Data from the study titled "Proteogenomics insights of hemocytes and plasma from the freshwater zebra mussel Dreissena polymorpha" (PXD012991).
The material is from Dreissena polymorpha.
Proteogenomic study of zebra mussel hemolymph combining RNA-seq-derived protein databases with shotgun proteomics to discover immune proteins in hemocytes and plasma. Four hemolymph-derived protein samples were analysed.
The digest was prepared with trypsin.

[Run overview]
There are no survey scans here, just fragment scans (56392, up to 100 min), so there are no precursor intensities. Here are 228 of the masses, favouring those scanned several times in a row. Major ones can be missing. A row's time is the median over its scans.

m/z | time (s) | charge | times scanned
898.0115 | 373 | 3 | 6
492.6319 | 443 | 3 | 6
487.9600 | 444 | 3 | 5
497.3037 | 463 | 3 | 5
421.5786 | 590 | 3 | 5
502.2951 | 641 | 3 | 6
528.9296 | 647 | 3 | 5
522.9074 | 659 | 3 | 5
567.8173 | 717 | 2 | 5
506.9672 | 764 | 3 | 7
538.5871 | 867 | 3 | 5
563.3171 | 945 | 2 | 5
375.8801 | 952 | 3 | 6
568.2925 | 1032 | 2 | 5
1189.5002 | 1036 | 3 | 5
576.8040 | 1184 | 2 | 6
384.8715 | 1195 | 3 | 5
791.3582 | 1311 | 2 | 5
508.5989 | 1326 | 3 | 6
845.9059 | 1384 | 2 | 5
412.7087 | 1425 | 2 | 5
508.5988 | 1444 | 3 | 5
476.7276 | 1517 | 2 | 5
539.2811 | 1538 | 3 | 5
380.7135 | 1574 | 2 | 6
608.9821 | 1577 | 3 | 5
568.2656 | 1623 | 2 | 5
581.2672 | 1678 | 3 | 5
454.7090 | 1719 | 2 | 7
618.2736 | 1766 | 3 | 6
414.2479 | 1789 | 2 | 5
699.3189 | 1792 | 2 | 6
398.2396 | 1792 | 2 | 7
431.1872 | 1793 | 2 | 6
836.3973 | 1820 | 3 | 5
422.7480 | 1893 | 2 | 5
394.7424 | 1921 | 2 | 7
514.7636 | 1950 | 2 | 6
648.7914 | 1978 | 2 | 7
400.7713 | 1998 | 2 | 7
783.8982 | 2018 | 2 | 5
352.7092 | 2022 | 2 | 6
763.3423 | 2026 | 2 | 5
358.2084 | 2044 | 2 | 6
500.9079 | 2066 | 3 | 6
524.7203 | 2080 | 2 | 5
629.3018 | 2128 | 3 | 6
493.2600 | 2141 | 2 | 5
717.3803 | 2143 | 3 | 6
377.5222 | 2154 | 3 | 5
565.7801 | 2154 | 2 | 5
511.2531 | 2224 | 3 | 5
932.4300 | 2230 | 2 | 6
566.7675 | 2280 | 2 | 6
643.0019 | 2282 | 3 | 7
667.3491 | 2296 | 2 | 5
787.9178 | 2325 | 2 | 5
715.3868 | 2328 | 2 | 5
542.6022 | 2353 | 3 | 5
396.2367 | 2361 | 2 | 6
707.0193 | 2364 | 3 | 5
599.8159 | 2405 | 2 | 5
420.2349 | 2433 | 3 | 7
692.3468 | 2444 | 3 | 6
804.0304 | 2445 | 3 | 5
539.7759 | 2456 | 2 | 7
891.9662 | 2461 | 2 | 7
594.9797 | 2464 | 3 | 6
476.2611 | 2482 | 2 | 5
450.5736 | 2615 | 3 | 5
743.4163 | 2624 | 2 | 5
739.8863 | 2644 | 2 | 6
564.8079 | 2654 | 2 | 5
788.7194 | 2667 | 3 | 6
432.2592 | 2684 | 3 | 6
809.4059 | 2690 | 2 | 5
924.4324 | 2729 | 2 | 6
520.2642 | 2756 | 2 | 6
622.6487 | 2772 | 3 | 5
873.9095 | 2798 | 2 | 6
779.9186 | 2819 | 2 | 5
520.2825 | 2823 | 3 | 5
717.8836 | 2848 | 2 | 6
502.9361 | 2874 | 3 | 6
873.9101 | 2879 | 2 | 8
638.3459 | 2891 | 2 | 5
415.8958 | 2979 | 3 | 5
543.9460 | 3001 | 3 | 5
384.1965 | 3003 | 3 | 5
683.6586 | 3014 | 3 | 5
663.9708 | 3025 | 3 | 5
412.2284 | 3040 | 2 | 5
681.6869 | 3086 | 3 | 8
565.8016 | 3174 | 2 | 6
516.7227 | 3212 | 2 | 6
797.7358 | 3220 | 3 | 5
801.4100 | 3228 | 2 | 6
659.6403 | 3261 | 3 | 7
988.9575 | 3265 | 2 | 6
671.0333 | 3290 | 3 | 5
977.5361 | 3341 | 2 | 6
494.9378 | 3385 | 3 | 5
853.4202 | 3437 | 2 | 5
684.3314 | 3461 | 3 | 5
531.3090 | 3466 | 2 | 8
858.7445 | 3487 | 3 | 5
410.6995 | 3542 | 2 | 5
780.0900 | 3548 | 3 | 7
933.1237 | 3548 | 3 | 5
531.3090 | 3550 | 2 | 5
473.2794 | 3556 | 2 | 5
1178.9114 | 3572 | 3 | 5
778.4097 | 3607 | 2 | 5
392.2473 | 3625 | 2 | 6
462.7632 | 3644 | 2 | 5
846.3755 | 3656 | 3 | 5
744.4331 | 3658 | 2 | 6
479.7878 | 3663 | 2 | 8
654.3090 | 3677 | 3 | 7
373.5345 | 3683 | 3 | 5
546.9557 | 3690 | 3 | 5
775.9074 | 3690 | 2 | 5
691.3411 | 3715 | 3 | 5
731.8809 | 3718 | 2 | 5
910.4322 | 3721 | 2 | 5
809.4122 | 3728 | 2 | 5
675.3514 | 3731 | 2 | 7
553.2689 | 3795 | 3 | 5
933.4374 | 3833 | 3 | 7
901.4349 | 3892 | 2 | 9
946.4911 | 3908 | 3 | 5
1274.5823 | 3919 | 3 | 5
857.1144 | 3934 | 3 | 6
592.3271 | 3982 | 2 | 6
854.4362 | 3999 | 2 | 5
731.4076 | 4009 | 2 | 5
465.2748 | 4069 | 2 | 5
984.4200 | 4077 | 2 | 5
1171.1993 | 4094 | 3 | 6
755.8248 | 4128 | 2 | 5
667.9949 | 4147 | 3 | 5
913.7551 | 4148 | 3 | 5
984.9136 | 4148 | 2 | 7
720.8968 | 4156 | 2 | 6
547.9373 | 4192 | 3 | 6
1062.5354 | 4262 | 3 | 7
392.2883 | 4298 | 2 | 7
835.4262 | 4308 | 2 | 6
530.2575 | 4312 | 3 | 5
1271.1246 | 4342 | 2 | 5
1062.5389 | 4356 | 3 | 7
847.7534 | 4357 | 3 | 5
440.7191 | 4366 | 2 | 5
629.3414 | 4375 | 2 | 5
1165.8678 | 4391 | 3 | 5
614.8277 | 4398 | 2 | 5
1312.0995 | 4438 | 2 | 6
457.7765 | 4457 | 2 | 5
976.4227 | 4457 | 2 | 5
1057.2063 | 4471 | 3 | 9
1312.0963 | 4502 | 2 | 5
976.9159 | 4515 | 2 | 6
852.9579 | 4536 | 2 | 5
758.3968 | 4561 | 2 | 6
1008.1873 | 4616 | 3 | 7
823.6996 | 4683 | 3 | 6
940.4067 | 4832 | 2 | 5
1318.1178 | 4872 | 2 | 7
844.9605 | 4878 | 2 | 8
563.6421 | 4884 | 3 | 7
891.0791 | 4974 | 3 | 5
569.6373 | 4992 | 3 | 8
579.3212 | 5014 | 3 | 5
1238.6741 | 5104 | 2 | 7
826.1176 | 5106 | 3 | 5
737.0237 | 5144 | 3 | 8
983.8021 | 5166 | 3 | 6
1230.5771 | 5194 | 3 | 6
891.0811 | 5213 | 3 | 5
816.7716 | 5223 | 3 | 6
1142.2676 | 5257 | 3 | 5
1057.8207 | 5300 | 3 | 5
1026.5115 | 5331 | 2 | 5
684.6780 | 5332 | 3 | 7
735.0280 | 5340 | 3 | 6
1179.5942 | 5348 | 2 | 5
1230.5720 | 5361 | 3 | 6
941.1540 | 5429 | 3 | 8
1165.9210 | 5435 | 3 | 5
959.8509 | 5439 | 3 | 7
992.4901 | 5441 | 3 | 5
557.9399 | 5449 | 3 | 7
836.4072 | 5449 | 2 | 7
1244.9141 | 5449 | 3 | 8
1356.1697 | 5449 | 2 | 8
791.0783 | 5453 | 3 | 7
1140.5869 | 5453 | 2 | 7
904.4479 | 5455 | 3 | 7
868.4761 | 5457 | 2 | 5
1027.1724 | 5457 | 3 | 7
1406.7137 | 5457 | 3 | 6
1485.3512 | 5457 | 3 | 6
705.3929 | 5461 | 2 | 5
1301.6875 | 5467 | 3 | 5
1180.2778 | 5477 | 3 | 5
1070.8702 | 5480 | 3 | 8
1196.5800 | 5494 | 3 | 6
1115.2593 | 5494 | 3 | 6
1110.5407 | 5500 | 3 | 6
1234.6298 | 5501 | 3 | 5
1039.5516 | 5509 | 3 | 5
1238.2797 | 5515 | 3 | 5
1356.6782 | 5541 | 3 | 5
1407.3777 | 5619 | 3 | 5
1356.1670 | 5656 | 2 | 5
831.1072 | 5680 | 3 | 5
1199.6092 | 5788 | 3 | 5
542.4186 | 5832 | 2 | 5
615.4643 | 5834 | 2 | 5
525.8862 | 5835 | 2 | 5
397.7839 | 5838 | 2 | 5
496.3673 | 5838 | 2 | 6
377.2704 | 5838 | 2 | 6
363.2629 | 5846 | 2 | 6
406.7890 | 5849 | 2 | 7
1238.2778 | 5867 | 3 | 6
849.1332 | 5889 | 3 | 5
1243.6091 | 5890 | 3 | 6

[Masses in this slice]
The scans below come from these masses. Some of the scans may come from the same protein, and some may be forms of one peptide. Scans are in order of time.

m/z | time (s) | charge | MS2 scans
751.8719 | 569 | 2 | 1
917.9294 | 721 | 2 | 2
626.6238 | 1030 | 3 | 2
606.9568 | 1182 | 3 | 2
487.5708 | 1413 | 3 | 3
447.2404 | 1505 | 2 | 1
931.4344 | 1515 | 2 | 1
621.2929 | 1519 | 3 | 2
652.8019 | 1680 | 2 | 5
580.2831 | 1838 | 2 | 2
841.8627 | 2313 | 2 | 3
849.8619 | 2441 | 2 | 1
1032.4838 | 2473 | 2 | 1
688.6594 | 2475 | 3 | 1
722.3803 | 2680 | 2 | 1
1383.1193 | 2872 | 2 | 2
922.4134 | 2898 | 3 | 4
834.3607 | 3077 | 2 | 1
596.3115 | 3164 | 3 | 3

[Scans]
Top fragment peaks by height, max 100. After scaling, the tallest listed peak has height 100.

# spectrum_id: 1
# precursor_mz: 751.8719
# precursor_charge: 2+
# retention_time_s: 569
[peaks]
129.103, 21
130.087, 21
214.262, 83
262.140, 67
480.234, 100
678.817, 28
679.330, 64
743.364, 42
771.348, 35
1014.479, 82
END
Call: RHADQYKDQVDK
Match confidence: 0.90
From: Myosin motor domain-containing protein (DPMN_026642, A0A9D4RDQ0)
Peaks accounted for:
y1-H2O: 129.103
y1-NH3: 130.087
y2: 262.140
b4: 480.234
b11²⁺: 678.817
precursor-NH3²⁺: 743.364
b6: 771.348
b8: 1014.479

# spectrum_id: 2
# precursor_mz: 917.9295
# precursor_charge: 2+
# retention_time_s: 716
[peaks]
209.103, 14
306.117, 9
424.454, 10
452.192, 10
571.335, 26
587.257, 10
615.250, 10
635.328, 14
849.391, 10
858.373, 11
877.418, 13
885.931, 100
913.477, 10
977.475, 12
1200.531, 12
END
Call: HADQYKDQVDKM(+15.99)NAR
Match confidence: 0.90
From: Myosin motor domain-containing protein (DPMN_026642, A0A9D4RDQ0)
Peaks accounted for:
b2: 209.103
b3-H2O: 306.117
b4: 452.192
a5: 587.257
b5: 615.250
y5: 635.328
y14²⁺: 849.391
b7: 858.373
precursor-CH4SO²⁺: 885.931
y8: 977.475
b10: 1200.531

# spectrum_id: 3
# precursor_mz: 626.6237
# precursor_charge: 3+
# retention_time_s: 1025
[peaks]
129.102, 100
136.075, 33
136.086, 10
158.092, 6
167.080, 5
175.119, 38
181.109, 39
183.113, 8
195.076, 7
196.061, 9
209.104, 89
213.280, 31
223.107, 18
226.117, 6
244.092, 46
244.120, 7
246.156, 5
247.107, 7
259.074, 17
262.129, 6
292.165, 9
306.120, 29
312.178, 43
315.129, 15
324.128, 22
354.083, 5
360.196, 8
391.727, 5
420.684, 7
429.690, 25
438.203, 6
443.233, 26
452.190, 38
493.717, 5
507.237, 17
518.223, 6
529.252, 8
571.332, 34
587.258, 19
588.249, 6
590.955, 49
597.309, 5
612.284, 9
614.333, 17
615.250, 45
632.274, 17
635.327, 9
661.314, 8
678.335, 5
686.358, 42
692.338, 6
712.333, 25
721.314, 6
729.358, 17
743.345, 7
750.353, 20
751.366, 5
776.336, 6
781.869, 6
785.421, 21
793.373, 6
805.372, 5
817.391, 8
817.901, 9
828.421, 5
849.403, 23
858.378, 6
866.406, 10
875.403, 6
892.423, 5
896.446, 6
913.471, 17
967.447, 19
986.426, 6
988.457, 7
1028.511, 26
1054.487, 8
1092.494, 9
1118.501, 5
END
Compared with scan 2, this peptide measures about 43.00 Da heavier. Recurring here: that scan's b2, b4, b5 and b7. Shifted by that mass: that scan's y5 to 678.335.
Call: HADQYKDQVDK(+43.01)M(+15.99)NAR
Match confidence: 0.90
From: Myosin motor domain-containing protein (DPMN_026642, A0A9D4RDQ0)
Peaks accounted for:
imm. Y: 136.075
y1-NH3: 158.092
y1: 175.119
a2: 181.109
b2: 209.104
y2: 246.156
b3-H2O: 306.120
ADQ internal: 315.129
b3: 324.128
y3: 360.196
b7-H2O²⁺: 420.684
b7²⁺: 429.690
y7-NH3²⁺: 438.203
y4-CH4SO: 443.233
b4: 452.190
b8²⁺: 493.717
y4: 507.237
a5: 587.258
y5-CH4SO: 614.333
b5: 615.250
y5-NH3: 661.314
y5: 678.335
y6-CH4SO: 729.358
b6: 743.345
y6-NH3: 776.336
y6: 793.373
b7: 858.378
y7-NH3: 875.403
y7: 892.423
b8: 986.426
y9-NH3: 1118.501

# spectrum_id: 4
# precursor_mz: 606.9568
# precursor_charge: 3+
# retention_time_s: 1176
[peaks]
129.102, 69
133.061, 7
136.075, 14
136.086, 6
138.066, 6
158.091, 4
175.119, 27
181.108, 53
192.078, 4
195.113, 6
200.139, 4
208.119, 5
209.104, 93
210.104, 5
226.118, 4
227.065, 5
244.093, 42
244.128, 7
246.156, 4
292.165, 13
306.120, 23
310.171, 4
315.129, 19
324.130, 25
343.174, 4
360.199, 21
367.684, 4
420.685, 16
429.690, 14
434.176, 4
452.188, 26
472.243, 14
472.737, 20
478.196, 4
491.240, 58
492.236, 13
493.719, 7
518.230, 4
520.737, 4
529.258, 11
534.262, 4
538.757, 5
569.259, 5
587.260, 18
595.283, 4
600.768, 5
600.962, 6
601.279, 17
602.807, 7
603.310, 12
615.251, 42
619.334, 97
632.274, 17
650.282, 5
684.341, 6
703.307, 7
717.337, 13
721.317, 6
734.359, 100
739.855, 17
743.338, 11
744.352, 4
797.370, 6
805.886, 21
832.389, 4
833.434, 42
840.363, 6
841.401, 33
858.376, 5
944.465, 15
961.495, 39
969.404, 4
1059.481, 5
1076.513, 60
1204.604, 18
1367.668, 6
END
Compared with scan 2, the neutral mass is about 16.00 Da lighter. Shared peaks include scan 2's b2, b4, b5 and b7. Shifted by that mass, divided by the ion's charge: that scan's y5 to 619.334, y8 to 961.495, y14²⁺ to 841.401.
Call: HADQYKDQVDKMNAR
Match confidence: 0.99
From: Myosin motor domain-containing protein (DPMN_026642, A0A9D4RDQ0)
Peaks accounted for:
imm. Y: 136.075
y1-NH3: 158.091
y1: 175.119
a2: 181.108
b2: 209.104
b2 13C: 210.104
DQ internal: 244.093
KD internal: 244.128
y2: 246.156
YK internal: 292.165
b3-H2O: 306.120
y5²⁺: 310.171
ADQ internal: 315.129
b3: 324.130
y3-NH3: 343.174
y3: 360.199
y6²⁺: 367.684
b7-H2O²⁺: 420.685
b7²⁺: 429.690
b4-H2O: 434.176
b4: 452.188
y8-H2O²⁺: 472.243
y8-NH3²⁺: 472.737
ADQY internal: 478.196
y4: 491.240
b8²⁺: 493.719
y9²⁺: 538.757
a5: 587.260
b10²⁺: 600.768
precursor-NH3³⁺: 601.279
y10²⁺: 602.807
b5: 615.251
y5: 619.334
y11²⁺: 684.341
y6-NH3: 717.337
y6: 734.359
y12-NH3²⁺: 739.855
b6: 743.338
y13-NH3²⁺: 797.370
y13²⁺: 805.886
y14-H2O²⁺: 832.389
y7: 833.434
b7-H2O: 840.363
y14²⁺: 841.401
b7: 858.376
y8-NH3: 944.465
y8: 961.495
b8-NH3: 969.404
y9-NH3: 1059.481
y9: 1076.513
y10: 1204.604
y11: 1367.668

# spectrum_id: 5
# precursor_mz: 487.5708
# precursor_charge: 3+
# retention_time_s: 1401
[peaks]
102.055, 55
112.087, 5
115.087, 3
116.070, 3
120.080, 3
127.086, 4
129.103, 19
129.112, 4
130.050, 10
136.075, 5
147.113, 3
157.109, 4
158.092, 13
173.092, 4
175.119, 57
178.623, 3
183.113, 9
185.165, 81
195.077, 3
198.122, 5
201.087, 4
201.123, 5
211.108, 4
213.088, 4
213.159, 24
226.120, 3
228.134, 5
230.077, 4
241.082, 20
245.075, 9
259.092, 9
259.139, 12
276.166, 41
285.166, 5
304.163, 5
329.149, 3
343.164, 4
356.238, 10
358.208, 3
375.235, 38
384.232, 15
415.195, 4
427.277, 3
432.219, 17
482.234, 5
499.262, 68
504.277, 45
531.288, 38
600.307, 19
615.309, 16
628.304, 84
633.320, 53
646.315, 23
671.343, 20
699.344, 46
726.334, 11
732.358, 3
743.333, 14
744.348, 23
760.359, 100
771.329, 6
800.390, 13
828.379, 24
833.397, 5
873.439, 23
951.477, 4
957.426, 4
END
Call: RQVDEAEEEVTR
Match confidence: 0.99
From: Myosin motor domain-containing protein (DPMN_026642, A0A9D4RDQ0)
Peaks accounted for:
imm. E: 102.055
imm. R-NH3: 112.087
a1: 129.112
y1-H2O: 157.109
y1-NH3: 158.092
EA-CO internal: 173.092
y1: 175.119
VT-H2O internal: 183.113
EA internal: 201.087
VT internal: 201.123
QV internal: 228.134
EE-H2O internal: 241.082
DE internal: 245.075
EE internal: 259.092
y2-NH3: 259.139
y2: 276.166
b2: 285.166
QVD internal: 343.164
a3: 356.238
y3-NH3: 358.208
y3: 375.235
b3: 384.232
b4-NH3: 482.234
b4: 499.262
y4: 504.277
a5: 600.307
y5-H2O: 615.309
b5: 628.304
y5: 633.320
a6: 671.343
b6: 699.344
y6-H2O: 744.348
a7: 800.390
b7: 828.379
y7: 833.397
b8: 957.426
Likely also present: VLNDVQER, charge 2, m/z 486.76; its peaks: b2 213.159, y2 304.163, y3 432.219, y4 531.288, y5 646.315, y6 760.359, y7 873.439

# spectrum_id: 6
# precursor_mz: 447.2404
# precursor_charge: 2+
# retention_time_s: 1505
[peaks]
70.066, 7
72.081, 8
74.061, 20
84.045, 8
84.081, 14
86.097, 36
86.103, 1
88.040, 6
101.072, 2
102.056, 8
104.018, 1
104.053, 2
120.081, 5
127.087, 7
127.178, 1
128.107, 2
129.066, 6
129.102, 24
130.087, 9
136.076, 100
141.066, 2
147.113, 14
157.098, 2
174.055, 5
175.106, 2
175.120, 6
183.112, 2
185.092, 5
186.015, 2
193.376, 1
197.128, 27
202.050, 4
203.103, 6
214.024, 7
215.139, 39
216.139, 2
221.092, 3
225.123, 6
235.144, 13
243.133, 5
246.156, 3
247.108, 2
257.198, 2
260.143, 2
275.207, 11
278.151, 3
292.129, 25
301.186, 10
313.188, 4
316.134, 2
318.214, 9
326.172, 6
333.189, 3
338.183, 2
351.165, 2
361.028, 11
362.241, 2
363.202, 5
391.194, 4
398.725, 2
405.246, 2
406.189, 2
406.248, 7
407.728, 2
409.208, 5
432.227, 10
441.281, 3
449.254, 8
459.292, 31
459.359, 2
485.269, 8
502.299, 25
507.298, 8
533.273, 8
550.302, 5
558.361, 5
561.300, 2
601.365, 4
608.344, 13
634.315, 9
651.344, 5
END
Call: ELTTMK(+43.01)K
Match confidence: 0.90
From: Myosin motor domain-containing protein (DPMN_026642, A0A9D4RDQ0)
Peaks accounted for:
imm. T: 74.061
imm. E-H2O: 84.045
imm. K-NH3: 84.081
imm. L/I: 86.097
a1: 102.056
imm. M: 104.053
y1-H2O: 129.102
y1-NH3: 130.087
y1: 147.113
a2: 215.139
b2-H2O: 225.123
b2: 243.133
y2-NH3: 301.186
y2: 318.214
b3-H2O: 326.172
y3-NH3: 432.227
y3: 449.254
y4-NH3: 533.273
y4: 550.302
y5: 651.344

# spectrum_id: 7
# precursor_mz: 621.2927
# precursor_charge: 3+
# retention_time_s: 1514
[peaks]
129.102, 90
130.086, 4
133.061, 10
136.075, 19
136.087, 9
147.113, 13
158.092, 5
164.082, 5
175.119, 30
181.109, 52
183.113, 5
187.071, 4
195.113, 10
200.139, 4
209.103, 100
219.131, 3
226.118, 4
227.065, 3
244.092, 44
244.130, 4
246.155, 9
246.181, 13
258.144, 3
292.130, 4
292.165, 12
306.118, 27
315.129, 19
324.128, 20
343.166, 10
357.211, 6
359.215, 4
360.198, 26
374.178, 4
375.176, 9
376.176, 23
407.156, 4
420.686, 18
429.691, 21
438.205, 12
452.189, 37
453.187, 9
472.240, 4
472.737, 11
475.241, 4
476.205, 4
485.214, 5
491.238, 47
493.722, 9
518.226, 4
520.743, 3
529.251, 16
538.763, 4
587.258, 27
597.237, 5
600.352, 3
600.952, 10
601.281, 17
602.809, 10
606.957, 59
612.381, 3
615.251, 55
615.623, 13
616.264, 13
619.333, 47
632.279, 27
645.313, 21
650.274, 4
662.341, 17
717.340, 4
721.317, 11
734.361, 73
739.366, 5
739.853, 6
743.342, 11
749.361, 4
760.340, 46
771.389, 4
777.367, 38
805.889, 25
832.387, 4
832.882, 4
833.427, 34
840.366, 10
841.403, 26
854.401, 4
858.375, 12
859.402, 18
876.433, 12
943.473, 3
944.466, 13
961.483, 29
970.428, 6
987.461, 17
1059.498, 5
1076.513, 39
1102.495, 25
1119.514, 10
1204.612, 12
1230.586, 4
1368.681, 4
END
Against scan 3, this peptide measures about 15.99 Da lighter. The peaks in common include that scan's b5, b6, b7, b7²⁺, b8²⁺, y1, y2 and y3. Moved by the same mass: scan 3's y4 to 491.238, y5 to 662.341, y6 to 777.367, y7 to 876.433.
Call: HADQYKDQVDK(+43.01)MNAR
Match confidence: 0.90
From: Myosin motor domain-containing protein (DPMN_026642, A0A9D4RDQ0)
Peaks accounted for:
imm. Y: 136.075
y1-NH3: 158.092
y1: 175.119
a2: 181.109
AD internal: 187.071
b2: 209.103
DQ internal: 244.092
KD internal: 244.130
y2: 246.155
QY internal: 292.130
YK internal: 292.165
b3-H2O: 306.118
ADQ internal: 315.129
b3: 324.128
y3: 360.198
DQY internal: 407.156
b7-H2O²⁺: 420.686
b7²⁺: 429.691
b4: 452.189
y4: 491.238
b8²⁺: 493.722
a5: 587.258
b5-H2O: 597.237
b5: 615.251
precursor-NH3³⁺: 615.623
y5-NH3: 645.313
y5: 662.341
b6: 743.342
y6-NH3: 760.340
y6: 777.367
b7-H2O: 840.366
y14-NH3²⁺: 854.401
b7: 858.375
y7-NH3: 859.402
y7: 876.433
y8-NH3: 987.461
y9-NH3: 1102.495
y9: 1119.514
y10-NH3: 1230.586

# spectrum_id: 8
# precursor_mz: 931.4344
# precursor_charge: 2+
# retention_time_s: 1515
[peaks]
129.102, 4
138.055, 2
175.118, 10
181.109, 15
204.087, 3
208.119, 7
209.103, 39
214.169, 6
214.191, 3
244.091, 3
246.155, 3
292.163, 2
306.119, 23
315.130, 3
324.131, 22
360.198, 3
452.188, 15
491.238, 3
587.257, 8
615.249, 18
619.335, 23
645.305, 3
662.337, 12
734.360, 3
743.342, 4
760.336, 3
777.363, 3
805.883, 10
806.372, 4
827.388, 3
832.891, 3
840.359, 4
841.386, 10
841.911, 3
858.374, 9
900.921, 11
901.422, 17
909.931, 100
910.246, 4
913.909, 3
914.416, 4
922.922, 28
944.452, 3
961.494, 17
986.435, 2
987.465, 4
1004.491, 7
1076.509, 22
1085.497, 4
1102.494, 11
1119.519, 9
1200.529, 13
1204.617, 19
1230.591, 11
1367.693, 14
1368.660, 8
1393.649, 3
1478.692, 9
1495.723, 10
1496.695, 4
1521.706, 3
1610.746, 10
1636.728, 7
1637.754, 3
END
The same neutral mass as scan 7, at another charge and at about the same time. Shared peaks include scan 7's b7, y1, y2, y3, y4, y5, y6 and y9.
Call: HADQYKDQVDK(+43.01)MNAR
Match confidence: 0.90
From: Myosin motor domain-containing protein (DPMN_026642, A0A9D4RDQ0)
Peaks accounted for:
y1: 175.118
a2: 181.109
b2: 209.103
DQ internal: 244.091
y2: 246.155
YK internal: 292.163
b3-H2O: 306.119
ADQ internal: 315.130
b3: 324.131
y3: 360.198
b4: 452.188
y4: 491.238
a5: 587.257
b5: 615.249
y5-NH3: 645.305
y5: 662.337
b6: 743.342
y6-NH3: 760.336
y6: 777.363
y13²⁺: 827.388
b7-H2O: 840.359
b7: 858.374
precursor-NH3²⁺: 922.922
b8: 986.435
y8-NH3: 987.465
y8: 1004.491
b9: 1085.497
y9-NH3: 1102.494
y9: 1119.519
b10: 1200.529
y10-NH3: 1230.591
y11-NH3: 1393.649
y12-NH3: 1521.706
y13-NH3: 1636.728

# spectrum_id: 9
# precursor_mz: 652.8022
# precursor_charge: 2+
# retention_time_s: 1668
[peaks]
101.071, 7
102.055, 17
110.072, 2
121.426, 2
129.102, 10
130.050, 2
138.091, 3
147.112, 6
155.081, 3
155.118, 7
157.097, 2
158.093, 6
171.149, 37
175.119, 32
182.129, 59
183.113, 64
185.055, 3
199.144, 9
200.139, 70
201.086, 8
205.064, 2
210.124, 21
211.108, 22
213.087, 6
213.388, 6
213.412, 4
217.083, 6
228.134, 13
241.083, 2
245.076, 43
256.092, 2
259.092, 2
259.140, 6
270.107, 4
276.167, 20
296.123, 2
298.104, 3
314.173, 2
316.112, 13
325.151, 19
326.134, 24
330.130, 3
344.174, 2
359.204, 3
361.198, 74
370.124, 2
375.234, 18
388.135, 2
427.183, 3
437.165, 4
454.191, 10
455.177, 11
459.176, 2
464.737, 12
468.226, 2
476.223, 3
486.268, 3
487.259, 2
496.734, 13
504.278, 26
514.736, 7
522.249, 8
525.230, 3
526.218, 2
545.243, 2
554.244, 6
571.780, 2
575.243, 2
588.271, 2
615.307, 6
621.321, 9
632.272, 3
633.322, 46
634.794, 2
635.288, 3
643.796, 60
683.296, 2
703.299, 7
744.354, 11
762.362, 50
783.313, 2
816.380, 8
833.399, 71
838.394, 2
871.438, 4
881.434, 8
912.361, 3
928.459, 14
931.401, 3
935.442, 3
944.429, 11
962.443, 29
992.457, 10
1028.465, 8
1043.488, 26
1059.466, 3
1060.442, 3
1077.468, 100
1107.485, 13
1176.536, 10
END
Relative to scan 5, this peptide measures about 156.10 Da lighter. Shared peaks include scan 5's y1, y2, y3, y4, y5 and y7. Moved by the same mass: that scan's b3 to 228.134 (b2 here).
Call: QVDEAEEEVTR
Match confidence: 0.99
From: Myosin motor domain-containing protein (DPMN_026642, A0A9D4RDQ0)
Peaks accounted for:
a1: 101.071
imm. E: 102.055
y1-NH3: 158.093
y1: 175.119
a2: 200.139
EA internal: 201.086
b2-H2O: 210.124
b2-NH3: 211.108
DE-CO internal: 217.083
b2: 228.134
EE-H2O internal: 241.083
DE internal: 245.076
EE internal: 259.092
y2-NH3: 259.140
y2: 276.167
DEA-H2O internal: 298.104
DEA internal: 316.112
b3-H2O: 325.151
b3-NH3: 326.134
EAE internal: 330.130
EEE-H2O internal: 370.124
y3: 375.234
EEE internal: 388.135
b4-H2O: 454.191
b4-NH3: 455.177
y4-H2O: 486.268
y4: 504.278
b5-H2O: 525.230
b5-NH3: 526.218
y5-H2O: 615.307
y5: 633.322
precursor-H2O²⁺: 643.796
y6-H2O: 744.354
y6: 762.362
b7-H2O: 783.313
y7-NH3: 816.380
y7: 833.399
b8-H2O: 912.361
y8-H2O: 944.429
y8: 962.443
y9-H2O: 1059.466
y9-NH3: 1060.442
y9: 1077.468
y10: 1176.536
Likely also present: VVDGPSM(+15.99)KDWR, charge 2, m/z 653.32; its peaks: b2 199.144, b3 314.173, y2 361.198, y3 476.223, y7 935.442, y8 992.457, y9 1107.485

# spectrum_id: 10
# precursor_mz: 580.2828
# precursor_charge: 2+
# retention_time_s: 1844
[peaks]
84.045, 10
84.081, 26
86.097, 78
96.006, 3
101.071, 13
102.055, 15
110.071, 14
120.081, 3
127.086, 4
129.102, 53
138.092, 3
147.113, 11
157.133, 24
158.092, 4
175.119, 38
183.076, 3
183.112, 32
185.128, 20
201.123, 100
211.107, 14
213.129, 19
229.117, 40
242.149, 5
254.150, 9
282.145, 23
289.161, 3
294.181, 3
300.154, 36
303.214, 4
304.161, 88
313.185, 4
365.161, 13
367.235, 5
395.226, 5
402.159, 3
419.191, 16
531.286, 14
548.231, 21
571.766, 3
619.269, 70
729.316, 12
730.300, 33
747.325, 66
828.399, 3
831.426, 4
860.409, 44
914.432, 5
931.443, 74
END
Call: EVALQAEDER
Match confidence: 0.99
From: Myosin motor domain-containing protein (DPMN_026642, A0A9D4RDQ0)
Peaks accounted for:
imm. E-H2O: 84.045
imm. L/I: 86.097
imm. Q: 101.071
a1: 102.055
AL-CO internal: 157.133
y1-NH3: 158.092
y1: 175.119
AL internal: 185.128
a2: 201.123
b2-H2O: 211.107
b2: 229.117
LQ internal: 242.149
b3-H2O: 282.145
b3: 300.154
y2: 304.161
ALQ internal: 313.185
y6-H2O²⁺: 365.161
b4-H2O: 395.226
y3-NH3: 402.159
y3: 419.191
y4: 548.231
precursor-NH3²⁺: 571.766
y5: 619.269
y6-H2O: 729.316
y6-NH3: 730.300
y6: 747.325
y7: 860.409
y8: 931.443

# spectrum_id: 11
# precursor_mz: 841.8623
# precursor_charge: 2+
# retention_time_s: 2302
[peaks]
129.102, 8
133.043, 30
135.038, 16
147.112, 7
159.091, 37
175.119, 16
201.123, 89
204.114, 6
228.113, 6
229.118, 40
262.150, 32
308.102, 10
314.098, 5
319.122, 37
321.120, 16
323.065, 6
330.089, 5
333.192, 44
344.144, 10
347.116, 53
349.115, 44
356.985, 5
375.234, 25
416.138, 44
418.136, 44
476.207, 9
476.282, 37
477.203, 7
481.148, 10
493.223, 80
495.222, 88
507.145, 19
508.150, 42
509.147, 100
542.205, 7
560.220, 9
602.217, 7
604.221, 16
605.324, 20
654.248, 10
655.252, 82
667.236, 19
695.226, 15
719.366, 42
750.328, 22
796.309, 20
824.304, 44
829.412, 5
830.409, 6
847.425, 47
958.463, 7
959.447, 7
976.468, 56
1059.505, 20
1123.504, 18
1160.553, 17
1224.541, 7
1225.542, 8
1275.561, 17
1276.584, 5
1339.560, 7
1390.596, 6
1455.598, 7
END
Call: DLDDTM(+15.99)EQNETLSR
Match confidence: 0.99
From: Myosin motor domain-containing protein (DPMN_026642, A0A9D4RDQ0)
Peaks accounted for:
y1: 175.119
a2: 201.123
b2: 229.118
y2: 262.150
b3: 344.144
y3: 375.234
y4: 476.282
b5-H2O: 542.205
b5: 560.220
y5: 605.324
y6: 719.366
y7-H2O: 829.412
y7: 847.425
y8-H2O: 958.463
y8-NH3: 959.447
y8: 976.468
y9-CH4SO: 1059.505
y9: 1123.504
y10-CH4SO: 1160.553
y10: 1224.541
y10 13C: 1225.542
y12-CH4SO: 1390.596

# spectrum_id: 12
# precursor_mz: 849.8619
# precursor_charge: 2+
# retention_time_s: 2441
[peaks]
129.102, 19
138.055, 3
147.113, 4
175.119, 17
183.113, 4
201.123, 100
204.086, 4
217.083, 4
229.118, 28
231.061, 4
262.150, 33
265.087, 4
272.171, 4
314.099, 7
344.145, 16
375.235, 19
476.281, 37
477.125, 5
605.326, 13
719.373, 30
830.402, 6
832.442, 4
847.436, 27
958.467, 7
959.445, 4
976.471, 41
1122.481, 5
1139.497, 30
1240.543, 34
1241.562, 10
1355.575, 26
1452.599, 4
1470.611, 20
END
Relative to scan 11, this peptide measures about 16.00 Da heavier. Shared peaks include that scan's b3, y1, y2, y3, y4, y5, y6 and y8. Shifted by that mass: that scan's y9 to 1139.497, y10 to 1240.543.
Call: DLDDTM(+31.99)EQNETLSR
Match confidence: 0.90
From: Myosin motor domain-containing protein (DPMN_026642, A0A9D4RDQ0)
Peaks accounted for:
y1: 175.119
a2: 201.123
DT internal: 217.083
b2: 229.118
DD internal: 231.061
y2: 262.150
TM(+31.99) internal: 265.087
b3: 344.145
y3: 375.235
y4: 476.281
y5: 605.326
y6: 719.373
y7-NH3: 830.402
y8-H2O: 958.467
y8-NH3: 959.445
y8: 976.471
y9-NH3: 1122.481
y9: 1139.497
y10: 1240.543
y11: 1355.575
y12-H2O: 1452.599
y12: 1470.611

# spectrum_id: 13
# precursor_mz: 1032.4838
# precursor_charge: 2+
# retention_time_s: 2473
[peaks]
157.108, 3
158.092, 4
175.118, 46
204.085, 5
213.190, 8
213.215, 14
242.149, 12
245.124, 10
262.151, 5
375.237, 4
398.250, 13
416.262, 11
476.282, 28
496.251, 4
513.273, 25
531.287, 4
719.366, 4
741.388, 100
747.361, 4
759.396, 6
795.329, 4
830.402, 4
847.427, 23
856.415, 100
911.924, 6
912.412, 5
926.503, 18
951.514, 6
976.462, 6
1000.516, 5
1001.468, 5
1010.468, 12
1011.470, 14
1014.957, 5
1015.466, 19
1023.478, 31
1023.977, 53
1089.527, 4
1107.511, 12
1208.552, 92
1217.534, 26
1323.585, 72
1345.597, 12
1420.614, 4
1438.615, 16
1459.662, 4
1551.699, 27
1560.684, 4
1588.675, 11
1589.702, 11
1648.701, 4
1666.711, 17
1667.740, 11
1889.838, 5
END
Against scan 12, this peptide measures about 365.24 Da heavier. Shared peaks include that scan's y1, y2, y3, y4, y6 and y8.
Call: IQRDLDDTMEQNETLSR
Match confidence: 0.99
From: Myosin motor domain-containing protein (DPMN_026642, A0A9D4RDQ0)
Peaks accounted for:
y1-H2O: 157.108
y1-NH3: 158.092
y1: 175.118
b2: 242.149
y2-NH3: 245.124
y2: 262.151
y3: 375.237
b3: 398.250
y4: 476.282
b4-NH3: 496.251
b4: 513.273
y6: 719.366
b6: 741.388
y7-NH3: 830.402
y7: 847.427
b7: 856.415
y15²⁺: 911.924
y8: 976.462
precursor-H2O²⁺: 1023.478
precursor-NH3²⁺: 1023.977
y9: 1107.511
y10: 1208.552
b10: 1217.534
y11: 1323.585
b11: 1345.597
y12-H2O: 1420.614
y12: 1438.615
b12: 1459.662
y13: 1551.699
a13: 1560.684
b13: 1588.675
y14-H2O: 1648.701
y14: 1666.711
b16: 1889.838

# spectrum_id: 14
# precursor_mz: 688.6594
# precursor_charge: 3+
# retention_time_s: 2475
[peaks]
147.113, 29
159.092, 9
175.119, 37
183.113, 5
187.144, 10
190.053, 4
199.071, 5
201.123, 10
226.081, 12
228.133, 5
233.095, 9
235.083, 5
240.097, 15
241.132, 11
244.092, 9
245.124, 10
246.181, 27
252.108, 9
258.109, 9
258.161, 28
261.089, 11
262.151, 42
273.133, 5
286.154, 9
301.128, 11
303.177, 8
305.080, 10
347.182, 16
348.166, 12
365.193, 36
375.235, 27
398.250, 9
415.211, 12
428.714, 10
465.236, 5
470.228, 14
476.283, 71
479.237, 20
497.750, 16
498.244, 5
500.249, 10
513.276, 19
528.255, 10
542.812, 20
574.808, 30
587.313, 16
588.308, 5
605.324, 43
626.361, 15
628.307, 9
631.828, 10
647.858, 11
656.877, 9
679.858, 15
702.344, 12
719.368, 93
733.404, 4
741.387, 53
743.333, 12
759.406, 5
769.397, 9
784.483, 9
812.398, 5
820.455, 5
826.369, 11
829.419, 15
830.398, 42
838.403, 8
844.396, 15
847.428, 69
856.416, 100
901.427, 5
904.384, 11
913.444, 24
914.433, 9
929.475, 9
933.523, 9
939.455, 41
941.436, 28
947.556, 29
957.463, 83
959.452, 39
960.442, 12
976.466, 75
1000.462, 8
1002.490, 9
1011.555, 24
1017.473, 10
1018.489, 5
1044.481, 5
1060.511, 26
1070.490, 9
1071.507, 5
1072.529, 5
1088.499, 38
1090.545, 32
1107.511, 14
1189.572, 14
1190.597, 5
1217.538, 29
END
Same neutral mass as scan 13, in a different charge state and at about the same time. The peaks in common include that scan's y1, y2, y3, y4, y6, y7, y8 and y9.
Call: IQRDLDDTMEQNETLSR
Match confidence: 0.99
From: Myosin motor domain-containing protein (DPMN_026642, A0A9D4RDQ0)
Peaks accounted for:
y1: 175.119
LS-H2O internal: 183.113
LS internal: 201.123
NE-H2O internal: 226.081
TM internal: 233.095
EQ-H2O internal: 240.097
NE internal: 244.092
y2-NH3: 245.124
EQ internal: 258.109
ME internal: 261.089
y2: 262.151
y3: 375.235
b3: 398.250
y7-H2O²⁺: 415.211
b7²⁺: 428.714
b8-H2O²⁺: 470.228
y4: 476.283
b8²⁺: 479.237
RDLD internal: 500.249
b4: 513.276
y5-H2O: 587.313
y5: 605.324
b5: 626.361
y6-NH3: 702.344
y6: 719.368
b6: 741.387
y7-H2O: 829.419
y7-NH3: 830.398
b7-H2O: 838.403
y7: 847.428
b7: 856.416
b8-H2O: 939.455
b8: 957.463
y8: 976.466
a9: 1060.511
b9-H2O: 1070.490
b9: 1088.499
y9: 1107.511
b10: 1217.538

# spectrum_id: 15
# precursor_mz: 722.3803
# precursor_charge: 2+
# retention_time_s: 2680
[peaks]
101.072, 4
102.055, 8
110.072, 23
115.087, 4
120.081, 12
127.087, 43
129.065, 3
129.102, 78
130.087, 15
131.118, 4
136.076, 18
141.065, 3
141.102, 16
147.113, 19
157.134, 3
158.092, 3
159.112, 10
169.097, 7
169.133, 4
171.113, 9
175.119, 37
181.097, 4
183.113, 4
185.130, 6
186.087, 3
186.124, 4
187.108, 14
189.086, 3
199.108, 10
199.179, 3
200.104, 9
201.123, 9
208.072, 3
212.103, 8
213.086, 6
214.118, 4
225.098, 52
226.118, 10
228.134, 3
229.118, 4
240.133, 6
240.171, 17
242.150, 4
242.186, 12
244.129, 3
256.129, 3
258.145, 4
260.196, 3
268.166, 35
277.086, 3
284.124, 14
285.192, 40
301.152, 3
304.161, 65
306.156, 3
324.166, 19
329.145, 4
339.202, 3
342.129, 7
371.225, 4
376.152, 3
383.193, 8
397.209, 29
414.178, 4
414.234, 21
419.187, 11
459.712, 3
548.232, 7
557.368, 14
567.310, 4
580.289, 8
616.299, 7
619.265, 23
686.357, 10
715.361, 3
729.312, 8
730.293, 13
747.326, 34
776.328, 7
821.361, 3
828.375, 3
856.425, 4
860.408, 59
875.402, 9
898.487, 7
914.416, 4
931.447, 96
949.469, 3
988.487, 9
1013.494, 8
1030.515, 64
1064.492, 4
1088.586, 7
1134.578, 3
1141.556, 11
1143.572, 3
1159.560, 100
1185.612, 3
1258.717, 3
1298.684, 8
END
Relative to scan 10, this peptide measures about 284.20 Da heavier. Shared peaks include scan 10's y1, y2, y3, y4, y5, y6, y7 and y8.
Call: LK(+43.01)EVALQAEDER
Match confidence: 0.90
From: Myosin motor domain-containing protein (DPMN_026642, A0A9D4RDQ0)
Peaks accounted for:
imm. Q: 101.072
imm. E: 102.055
AL-CO internal: 157.134
y1-NH3: 158.092
VA internal: 171.113
y1: 175.119
AL internal: 185.130
QA internal: 200.104
EV-CO internal: 201.123
EV internal: 229.118
LQ internal: 242.150
b2-NH3: 268.166
b2: 285.192
K(+43.01)E internal: 301.152
y2: 304.161
QAE internal: 329.145
b3-NH3: 397.209
b3: 414.234
y3: 419.187
y4: 548.232
b5-NH3: 567.310
y5: 619.265
y6-H2O: 729.312
y6-NH3: 730.293
y6: 747.326
y7: 860.408
y8-NH3: 914.416
y8: 931.447
y9-NH3: 1013.494
y9: 1030.515
y10-H2O: 1141.556
y10: 1159.560

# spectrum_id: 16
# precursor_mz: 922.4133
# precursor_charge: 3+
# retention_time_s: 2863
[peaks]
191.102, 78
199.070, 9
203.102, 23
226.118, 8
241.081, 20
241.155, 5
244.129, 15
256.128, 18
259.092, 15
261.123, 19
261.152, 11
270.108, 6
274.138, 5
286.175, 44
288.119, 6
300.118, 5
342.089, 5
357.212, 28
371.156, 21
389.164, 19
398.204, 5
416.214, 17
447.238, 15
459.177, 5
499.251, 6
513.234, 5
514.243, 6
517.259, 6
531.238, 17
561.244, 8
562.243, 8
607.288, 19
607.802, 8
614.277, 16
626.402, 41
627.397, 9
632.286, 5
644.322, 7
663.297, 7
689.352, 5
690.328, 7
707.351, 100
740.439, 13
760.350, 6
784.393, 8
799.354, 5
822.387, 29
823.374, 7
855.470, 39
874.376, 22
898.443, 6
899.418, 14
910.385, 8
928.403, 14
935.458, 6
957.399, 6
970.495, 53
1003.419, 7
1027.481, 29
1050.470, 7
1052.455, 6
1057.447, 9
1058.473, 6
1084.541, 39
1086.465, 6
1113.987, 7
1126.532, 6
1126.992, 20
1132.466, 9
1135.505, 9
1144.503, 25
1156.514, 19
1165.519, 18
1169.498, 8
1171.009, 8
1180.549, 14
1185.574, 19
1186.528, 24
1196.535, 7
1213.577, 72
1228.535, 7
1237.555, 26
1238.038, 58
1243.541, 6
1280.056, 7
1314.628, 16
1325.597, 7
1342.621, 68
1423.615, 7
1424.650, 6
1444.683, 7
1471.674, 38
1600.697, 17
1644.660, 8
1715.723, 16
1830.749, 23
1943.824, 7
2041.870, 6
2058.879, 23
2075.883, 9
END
Call: SVVALRGGDDNEEEEDDLDKTADTTA
Match confidence: 0.99
From: Myosin motor domain-containing protein (DPMN_026642, A0A9D4RDQ0)
Peaks accounted for:
y2: 191.102
TT internal: 203.102
EE-H2O internal: 241.081
DK internal: 244.129
EE internal: 259.092
TAD-H2O internal: 270.108
y3-H2O: 274.138
b3: 286.175
TAD internal: 288.119
b4: 357.212
y4-H2O: 389.164
DKTA internal: 416.214
y6-H2O: 561.244
b12²⁺: 607.288
b6: 626.402
b13-NH3²⁺: 663.297
y7-H2O: 689.352
y7-NH3: 690.328
y7: 707.351
b8: 740.439
y8: 822.387
b9: 855.470
y9: 935.458
b10: 970.495
b11: 1084.541
b21-H2O²⁺: 1135.505
b21²⁺: 1144.503
y11: 1165.519
b22-H2O²⁺: 1171.009
b12-NH3: 1196.535
b12: 1213.577
b23-H2O²⁺: 1228.535
b23²⁺: 1237.555
a13: 1314.628
b13-NH3: 1325.597
b13: 1342.621
y13: 1423.615
b14: 1471.674
b15: 1600.697
b16: 1715.723
b17: 1830.749
b18: 1943.824
b19-NH3: 2041.870
b19: 2058.879

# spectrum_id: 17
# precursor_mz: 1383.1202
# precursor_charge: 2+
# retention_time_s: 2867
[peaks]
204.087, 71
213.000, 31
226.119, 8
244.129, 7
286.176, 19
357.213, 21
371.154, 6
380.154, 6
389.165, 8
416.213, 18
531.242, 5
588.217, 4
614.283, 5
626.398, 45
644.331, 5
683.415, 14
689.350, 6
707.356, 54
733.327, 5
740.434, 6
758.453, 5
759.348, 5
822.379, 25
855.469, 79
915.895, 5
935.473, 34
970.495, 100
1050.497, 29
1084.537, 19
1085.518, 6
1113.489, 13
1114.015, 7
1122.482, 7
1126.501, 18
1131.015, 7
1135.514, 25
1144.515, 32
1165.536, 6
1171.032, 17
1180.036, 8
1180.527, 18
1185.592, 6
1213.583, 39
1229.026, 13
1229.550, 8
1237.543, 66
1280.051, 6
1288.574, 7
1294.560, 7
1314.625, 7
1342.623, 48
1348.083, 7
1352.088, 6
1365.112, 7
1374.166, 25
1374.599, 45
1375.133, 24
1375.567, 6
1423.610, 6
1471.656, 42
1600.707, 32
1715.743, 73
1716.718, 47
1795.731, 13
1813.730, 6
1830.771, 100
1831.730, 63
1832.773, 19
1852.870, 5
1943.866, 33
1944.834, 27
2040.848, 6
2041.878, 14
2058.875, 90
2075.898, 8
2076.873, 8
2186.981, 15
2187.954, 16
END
The same neutral mass as scan 16, in a different charge state and at about the same time. Shared peaks include that scan's b19, b21²⁺, b23²⁺, y7, y8, y9, y11 and y13.
Call: SVVALRGGDDNEEEEDDLDKTADTTA
Match confidence: 0.99
From: Myosin motor domain-containing protein (DPMN_026642, A0A9D4RDQ0)
Peaks accounted for:
DK internal: 244.129
b3: 286.176
b4: 357.213
y4-H2O: 389.165
DKTA internal: 416.213
b6: 626.398
b7: 683.415
y7-H2O: 689.350
y7: 707.356
b8: 740.434
y8: 822.379
b9: 855.469
b17²⁺: 915.895
y9: 935.473
b10: 970.495
y10: 1050.497
b11: 1084.537
b21-H2O²⁺: 1135.514
b21²⁺: 1144.515
y11: 1165.536
b22-H2O²⁺: 1171.032
b22²⁺: 1180.036
b22²⁺ 13C: 1180.527
a12: 1185.592
b12: 1213.583
b23-NH3²⁺: 1229.026
b23²⁺: 1237.543
y12: 1294.560
a13: 1314.625
b13: 1342.623
precursor-NH3²⁺: 1374.599
y13: 1423.610
b14: 1471.656
b15: 1600.707
b16: 1715.743
y16: 1795.731
b17-NH3: 1813.730
b17: 1830.771
b18: 1943.866
b19-H2O: 2040.848
b19-NH3: 2041.878
b19: 2058.875
b20: 2186.981

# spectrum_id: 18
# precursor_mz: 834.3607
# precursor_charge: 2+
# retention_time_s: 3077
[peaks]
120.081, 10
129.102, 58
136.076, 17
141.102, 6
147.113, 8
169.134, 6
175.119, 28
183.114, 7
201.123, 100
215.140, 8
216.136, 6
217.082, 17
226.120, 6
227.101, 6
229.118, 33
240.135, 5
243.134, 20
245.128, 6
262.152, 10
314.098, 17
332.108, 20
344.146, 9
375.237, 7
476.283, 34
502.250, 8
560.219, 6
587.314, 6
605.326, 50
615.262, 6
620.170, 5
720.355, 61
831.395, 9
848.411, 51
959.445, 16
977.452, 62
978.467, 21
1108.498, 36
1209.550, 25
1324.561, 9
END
Against scan 11, the neutral mass is about 15.00 Da lighter. Shared peaks include that scan's b2, b3, b5, y1, y2, y3, y4 and y5. Moved by the same mass: that scan's y9 to 1108.498, y10 to 1209.550.
Call: DLDDTMEQN(+0.98)ETLSR
Match confidence: 0.99
From: Myosin motor domain-containing protein (DPMN_026642, A0A9D4RDQ0)
Peaks accounted for:
y1: 175.119
a2: 201.123
TL internal: 215.140
DT internal: 217.082
b2: 229.118
y2-NH3: 245.128
y2: 262.152
DDT-H2O internal: 314.098
DDT internal: 332.108
b3: 344.146
y3: 375.237
y4: 476.283
b5: 560.219
y5-H2O: 587.314
y5: 605.326
y6: 720.355
y7-NH3: 831.395
y7: 848.411
y8-H2O: 959.445
y8: 977.452
y9: 1108.498
y10: 1209.550
y11: 1324.561

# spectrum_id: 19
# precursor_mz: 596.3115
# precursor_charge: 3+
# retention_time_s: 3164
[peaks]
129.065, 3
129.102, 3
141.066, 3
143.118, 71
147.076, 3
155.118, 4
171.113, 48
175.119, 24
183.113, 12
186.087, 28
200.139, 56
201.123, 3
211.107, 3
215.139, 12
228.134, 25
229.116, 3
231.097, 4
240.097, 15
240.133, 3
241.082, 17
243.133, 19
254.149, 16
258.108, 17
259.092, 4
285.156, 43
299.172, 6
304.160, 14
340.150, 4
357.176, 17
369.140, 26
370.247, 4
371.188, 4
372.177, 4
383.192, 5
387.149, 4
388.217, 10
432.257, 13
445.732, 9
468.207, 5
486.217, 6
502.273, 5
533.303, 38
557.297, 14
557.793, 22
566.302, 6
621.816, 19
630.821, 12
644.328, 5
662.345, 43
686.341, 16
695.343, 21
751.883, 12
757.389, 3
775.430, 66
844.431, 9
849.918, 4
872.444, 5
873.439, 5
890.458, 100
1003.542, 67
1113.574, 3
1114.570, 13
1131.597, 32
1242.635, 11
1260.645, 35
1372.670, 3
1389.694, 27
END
Call: VANLEEQLDLETKER
Match confidence: 0.99
From: Myosin motor domain-containing protein (DPMN_026642, A0A9D4RDQ0)
Peaks accounted for:
a2: 143.118
b2: 171.113
y1: 175.119
AN internal: 186.087
NL-CO internal: 200.139
LD-CO internal: 201.123
LE-CO internal: 215.139
NL internal: 228.134
LD internal: 229.116
ET internal: 231.097
EQ-H2O internal: 240.097
EE-H2O internal: 241.082
LE internal: 243.133
EQ internal: 258.108
EE internal: 259.092
b3: 285.156
ANL internal: 299.172
y2: 304.160
NLE internal: 357.176
EEQ-H2O internal: 369.140
LEE internal: 372.177
EEQ internal: 387.149
y6²⁺: 388.217
y3: 432.257
y7²⁺: 445.732
NLEE internal: 486.217
y8²⁺: 502.273
y4: 533.303
y9-H2O²⁺: 557.297
y9-NH3²⁺: 557.793
y9²⁺: 566.302
y10-H2O²⁺: 621.816
y10²⁺: 630.821
y5-H2O: 644.328
y5: 662.345
y11-H2O²⁺: 686.341
y11²⁺: 695.343
y12²⁺: 751.883
y6: 775.430
y14²⁺: 844.431
y7-H2O: 872.444
y7-NH3: 873.439
y7: 890.458
y8: 1003.542
y9-H2O: 1113.574
y9-NH3: 1114.570
y9: 1131.597
y10-H2O: 1242.635
y10: 1260.645
y11-NH3: 1372.670
y11: 1389.694

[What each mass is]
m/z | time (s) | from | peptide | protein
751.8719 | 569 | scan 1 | RHADQYKDQVDK | Myosin motor domain-containing protein (A0A9D4RDQ0)
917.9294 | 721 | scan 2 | HADQYKDQVDKM(+15.99)NAR | Myosin motor domain-containing protein (A0A9D4RDQ0)
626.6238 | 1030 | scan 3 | HADQYKDQVDK(+43.01)M(+15.99)NAR | Myosin motor domain-containing protein (A0A9D4RDQ0)
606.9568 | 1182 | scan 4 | HADQYKDQVDKMNAR | Myosin motor domain-containing protein (A0A9D4RDQ0)
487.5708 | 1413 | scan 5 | RQVDEAEEEVTR | Myosin motor domain-containing protein (A0A9D4RDQ0)
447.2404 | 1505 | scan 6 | ELTTMK(+43.01)K | Myosin motor domain-containing protein (A0A9D4RDQ0)
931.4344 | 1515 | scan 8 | HADQYKDQVDK(+43.01)MNAR | Myosin motor domain-containing protein (A0A9D4RDQ0)
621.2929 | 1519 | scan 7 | HADQYKDQVDK(+43.01)MNAR | Myosin motor domain-containing protein (A0A9D4RDQ0)
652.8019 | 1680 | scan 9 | QVDEAEEEVTR | Myosin motor domain-containing protein (A0A9D4RDQ0)
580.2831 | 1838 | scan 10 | EVALQAEDER | Myosin motor domain-containing protein (A0A9D4RDQ0)
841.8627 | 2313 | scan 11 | DLDDTM(+15.99)EQNETLSR | Myosin motor domain-containing protein (A0A9D4RDQ0)
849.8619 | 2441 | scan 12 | DLDDTM(+31.99)EQNETLSR | Myosin motor domain-containing protein (A0A9D4RDQ0)
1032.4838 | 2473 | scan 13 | IQRDLDDTMEQNETLSR | Myosin motor domain-containing protein (A0A9D4RDQ0)
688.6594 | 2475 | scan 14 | IQRDLDDTMEQNETLSR | Myosin motor domain-containing protein (A0A9D4RDQ0)
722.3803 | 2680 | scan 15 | LK(+43.01)EVALQAEDER | Myosin motor domain-containing protein (A0A9D4RDQ0)
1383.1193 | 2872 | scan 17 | SVVALRGGDDNEEEEDDLDKTADTTA | Myosin motor domain-containing protein (A0A9D4RDQ0)
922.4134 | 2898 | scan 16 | SVVALRGGDDNEEEEDDLDKTADTTA | Myosin motor domain-containing protein (A0A9D4RDQ0)
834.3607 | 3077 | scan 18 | DLDDTMEQN(+0.98)ETLSR | Myosin motor domain-containing protein (A0A9D4RDQ0)
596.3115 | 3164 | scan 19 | VANLEEQLDLETKER | Myosin motor domain-containing protein (A0A9D4RDQ0)

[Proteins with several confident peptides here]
- Scans 1, 2, 3, 4, 5, 6, 7, 8, 9, 10, 11, 12, 13, 14, 15, 16, 17, 18 and 19: 11 peptides of Myosin motor domain-containing protein (DPMN_026642, A0A9D4RDQ0). These scans cover residues 1716-1730, 1744-1771, 1777-1788, 1796-1819 and 1831-1856 of its 1856 residues.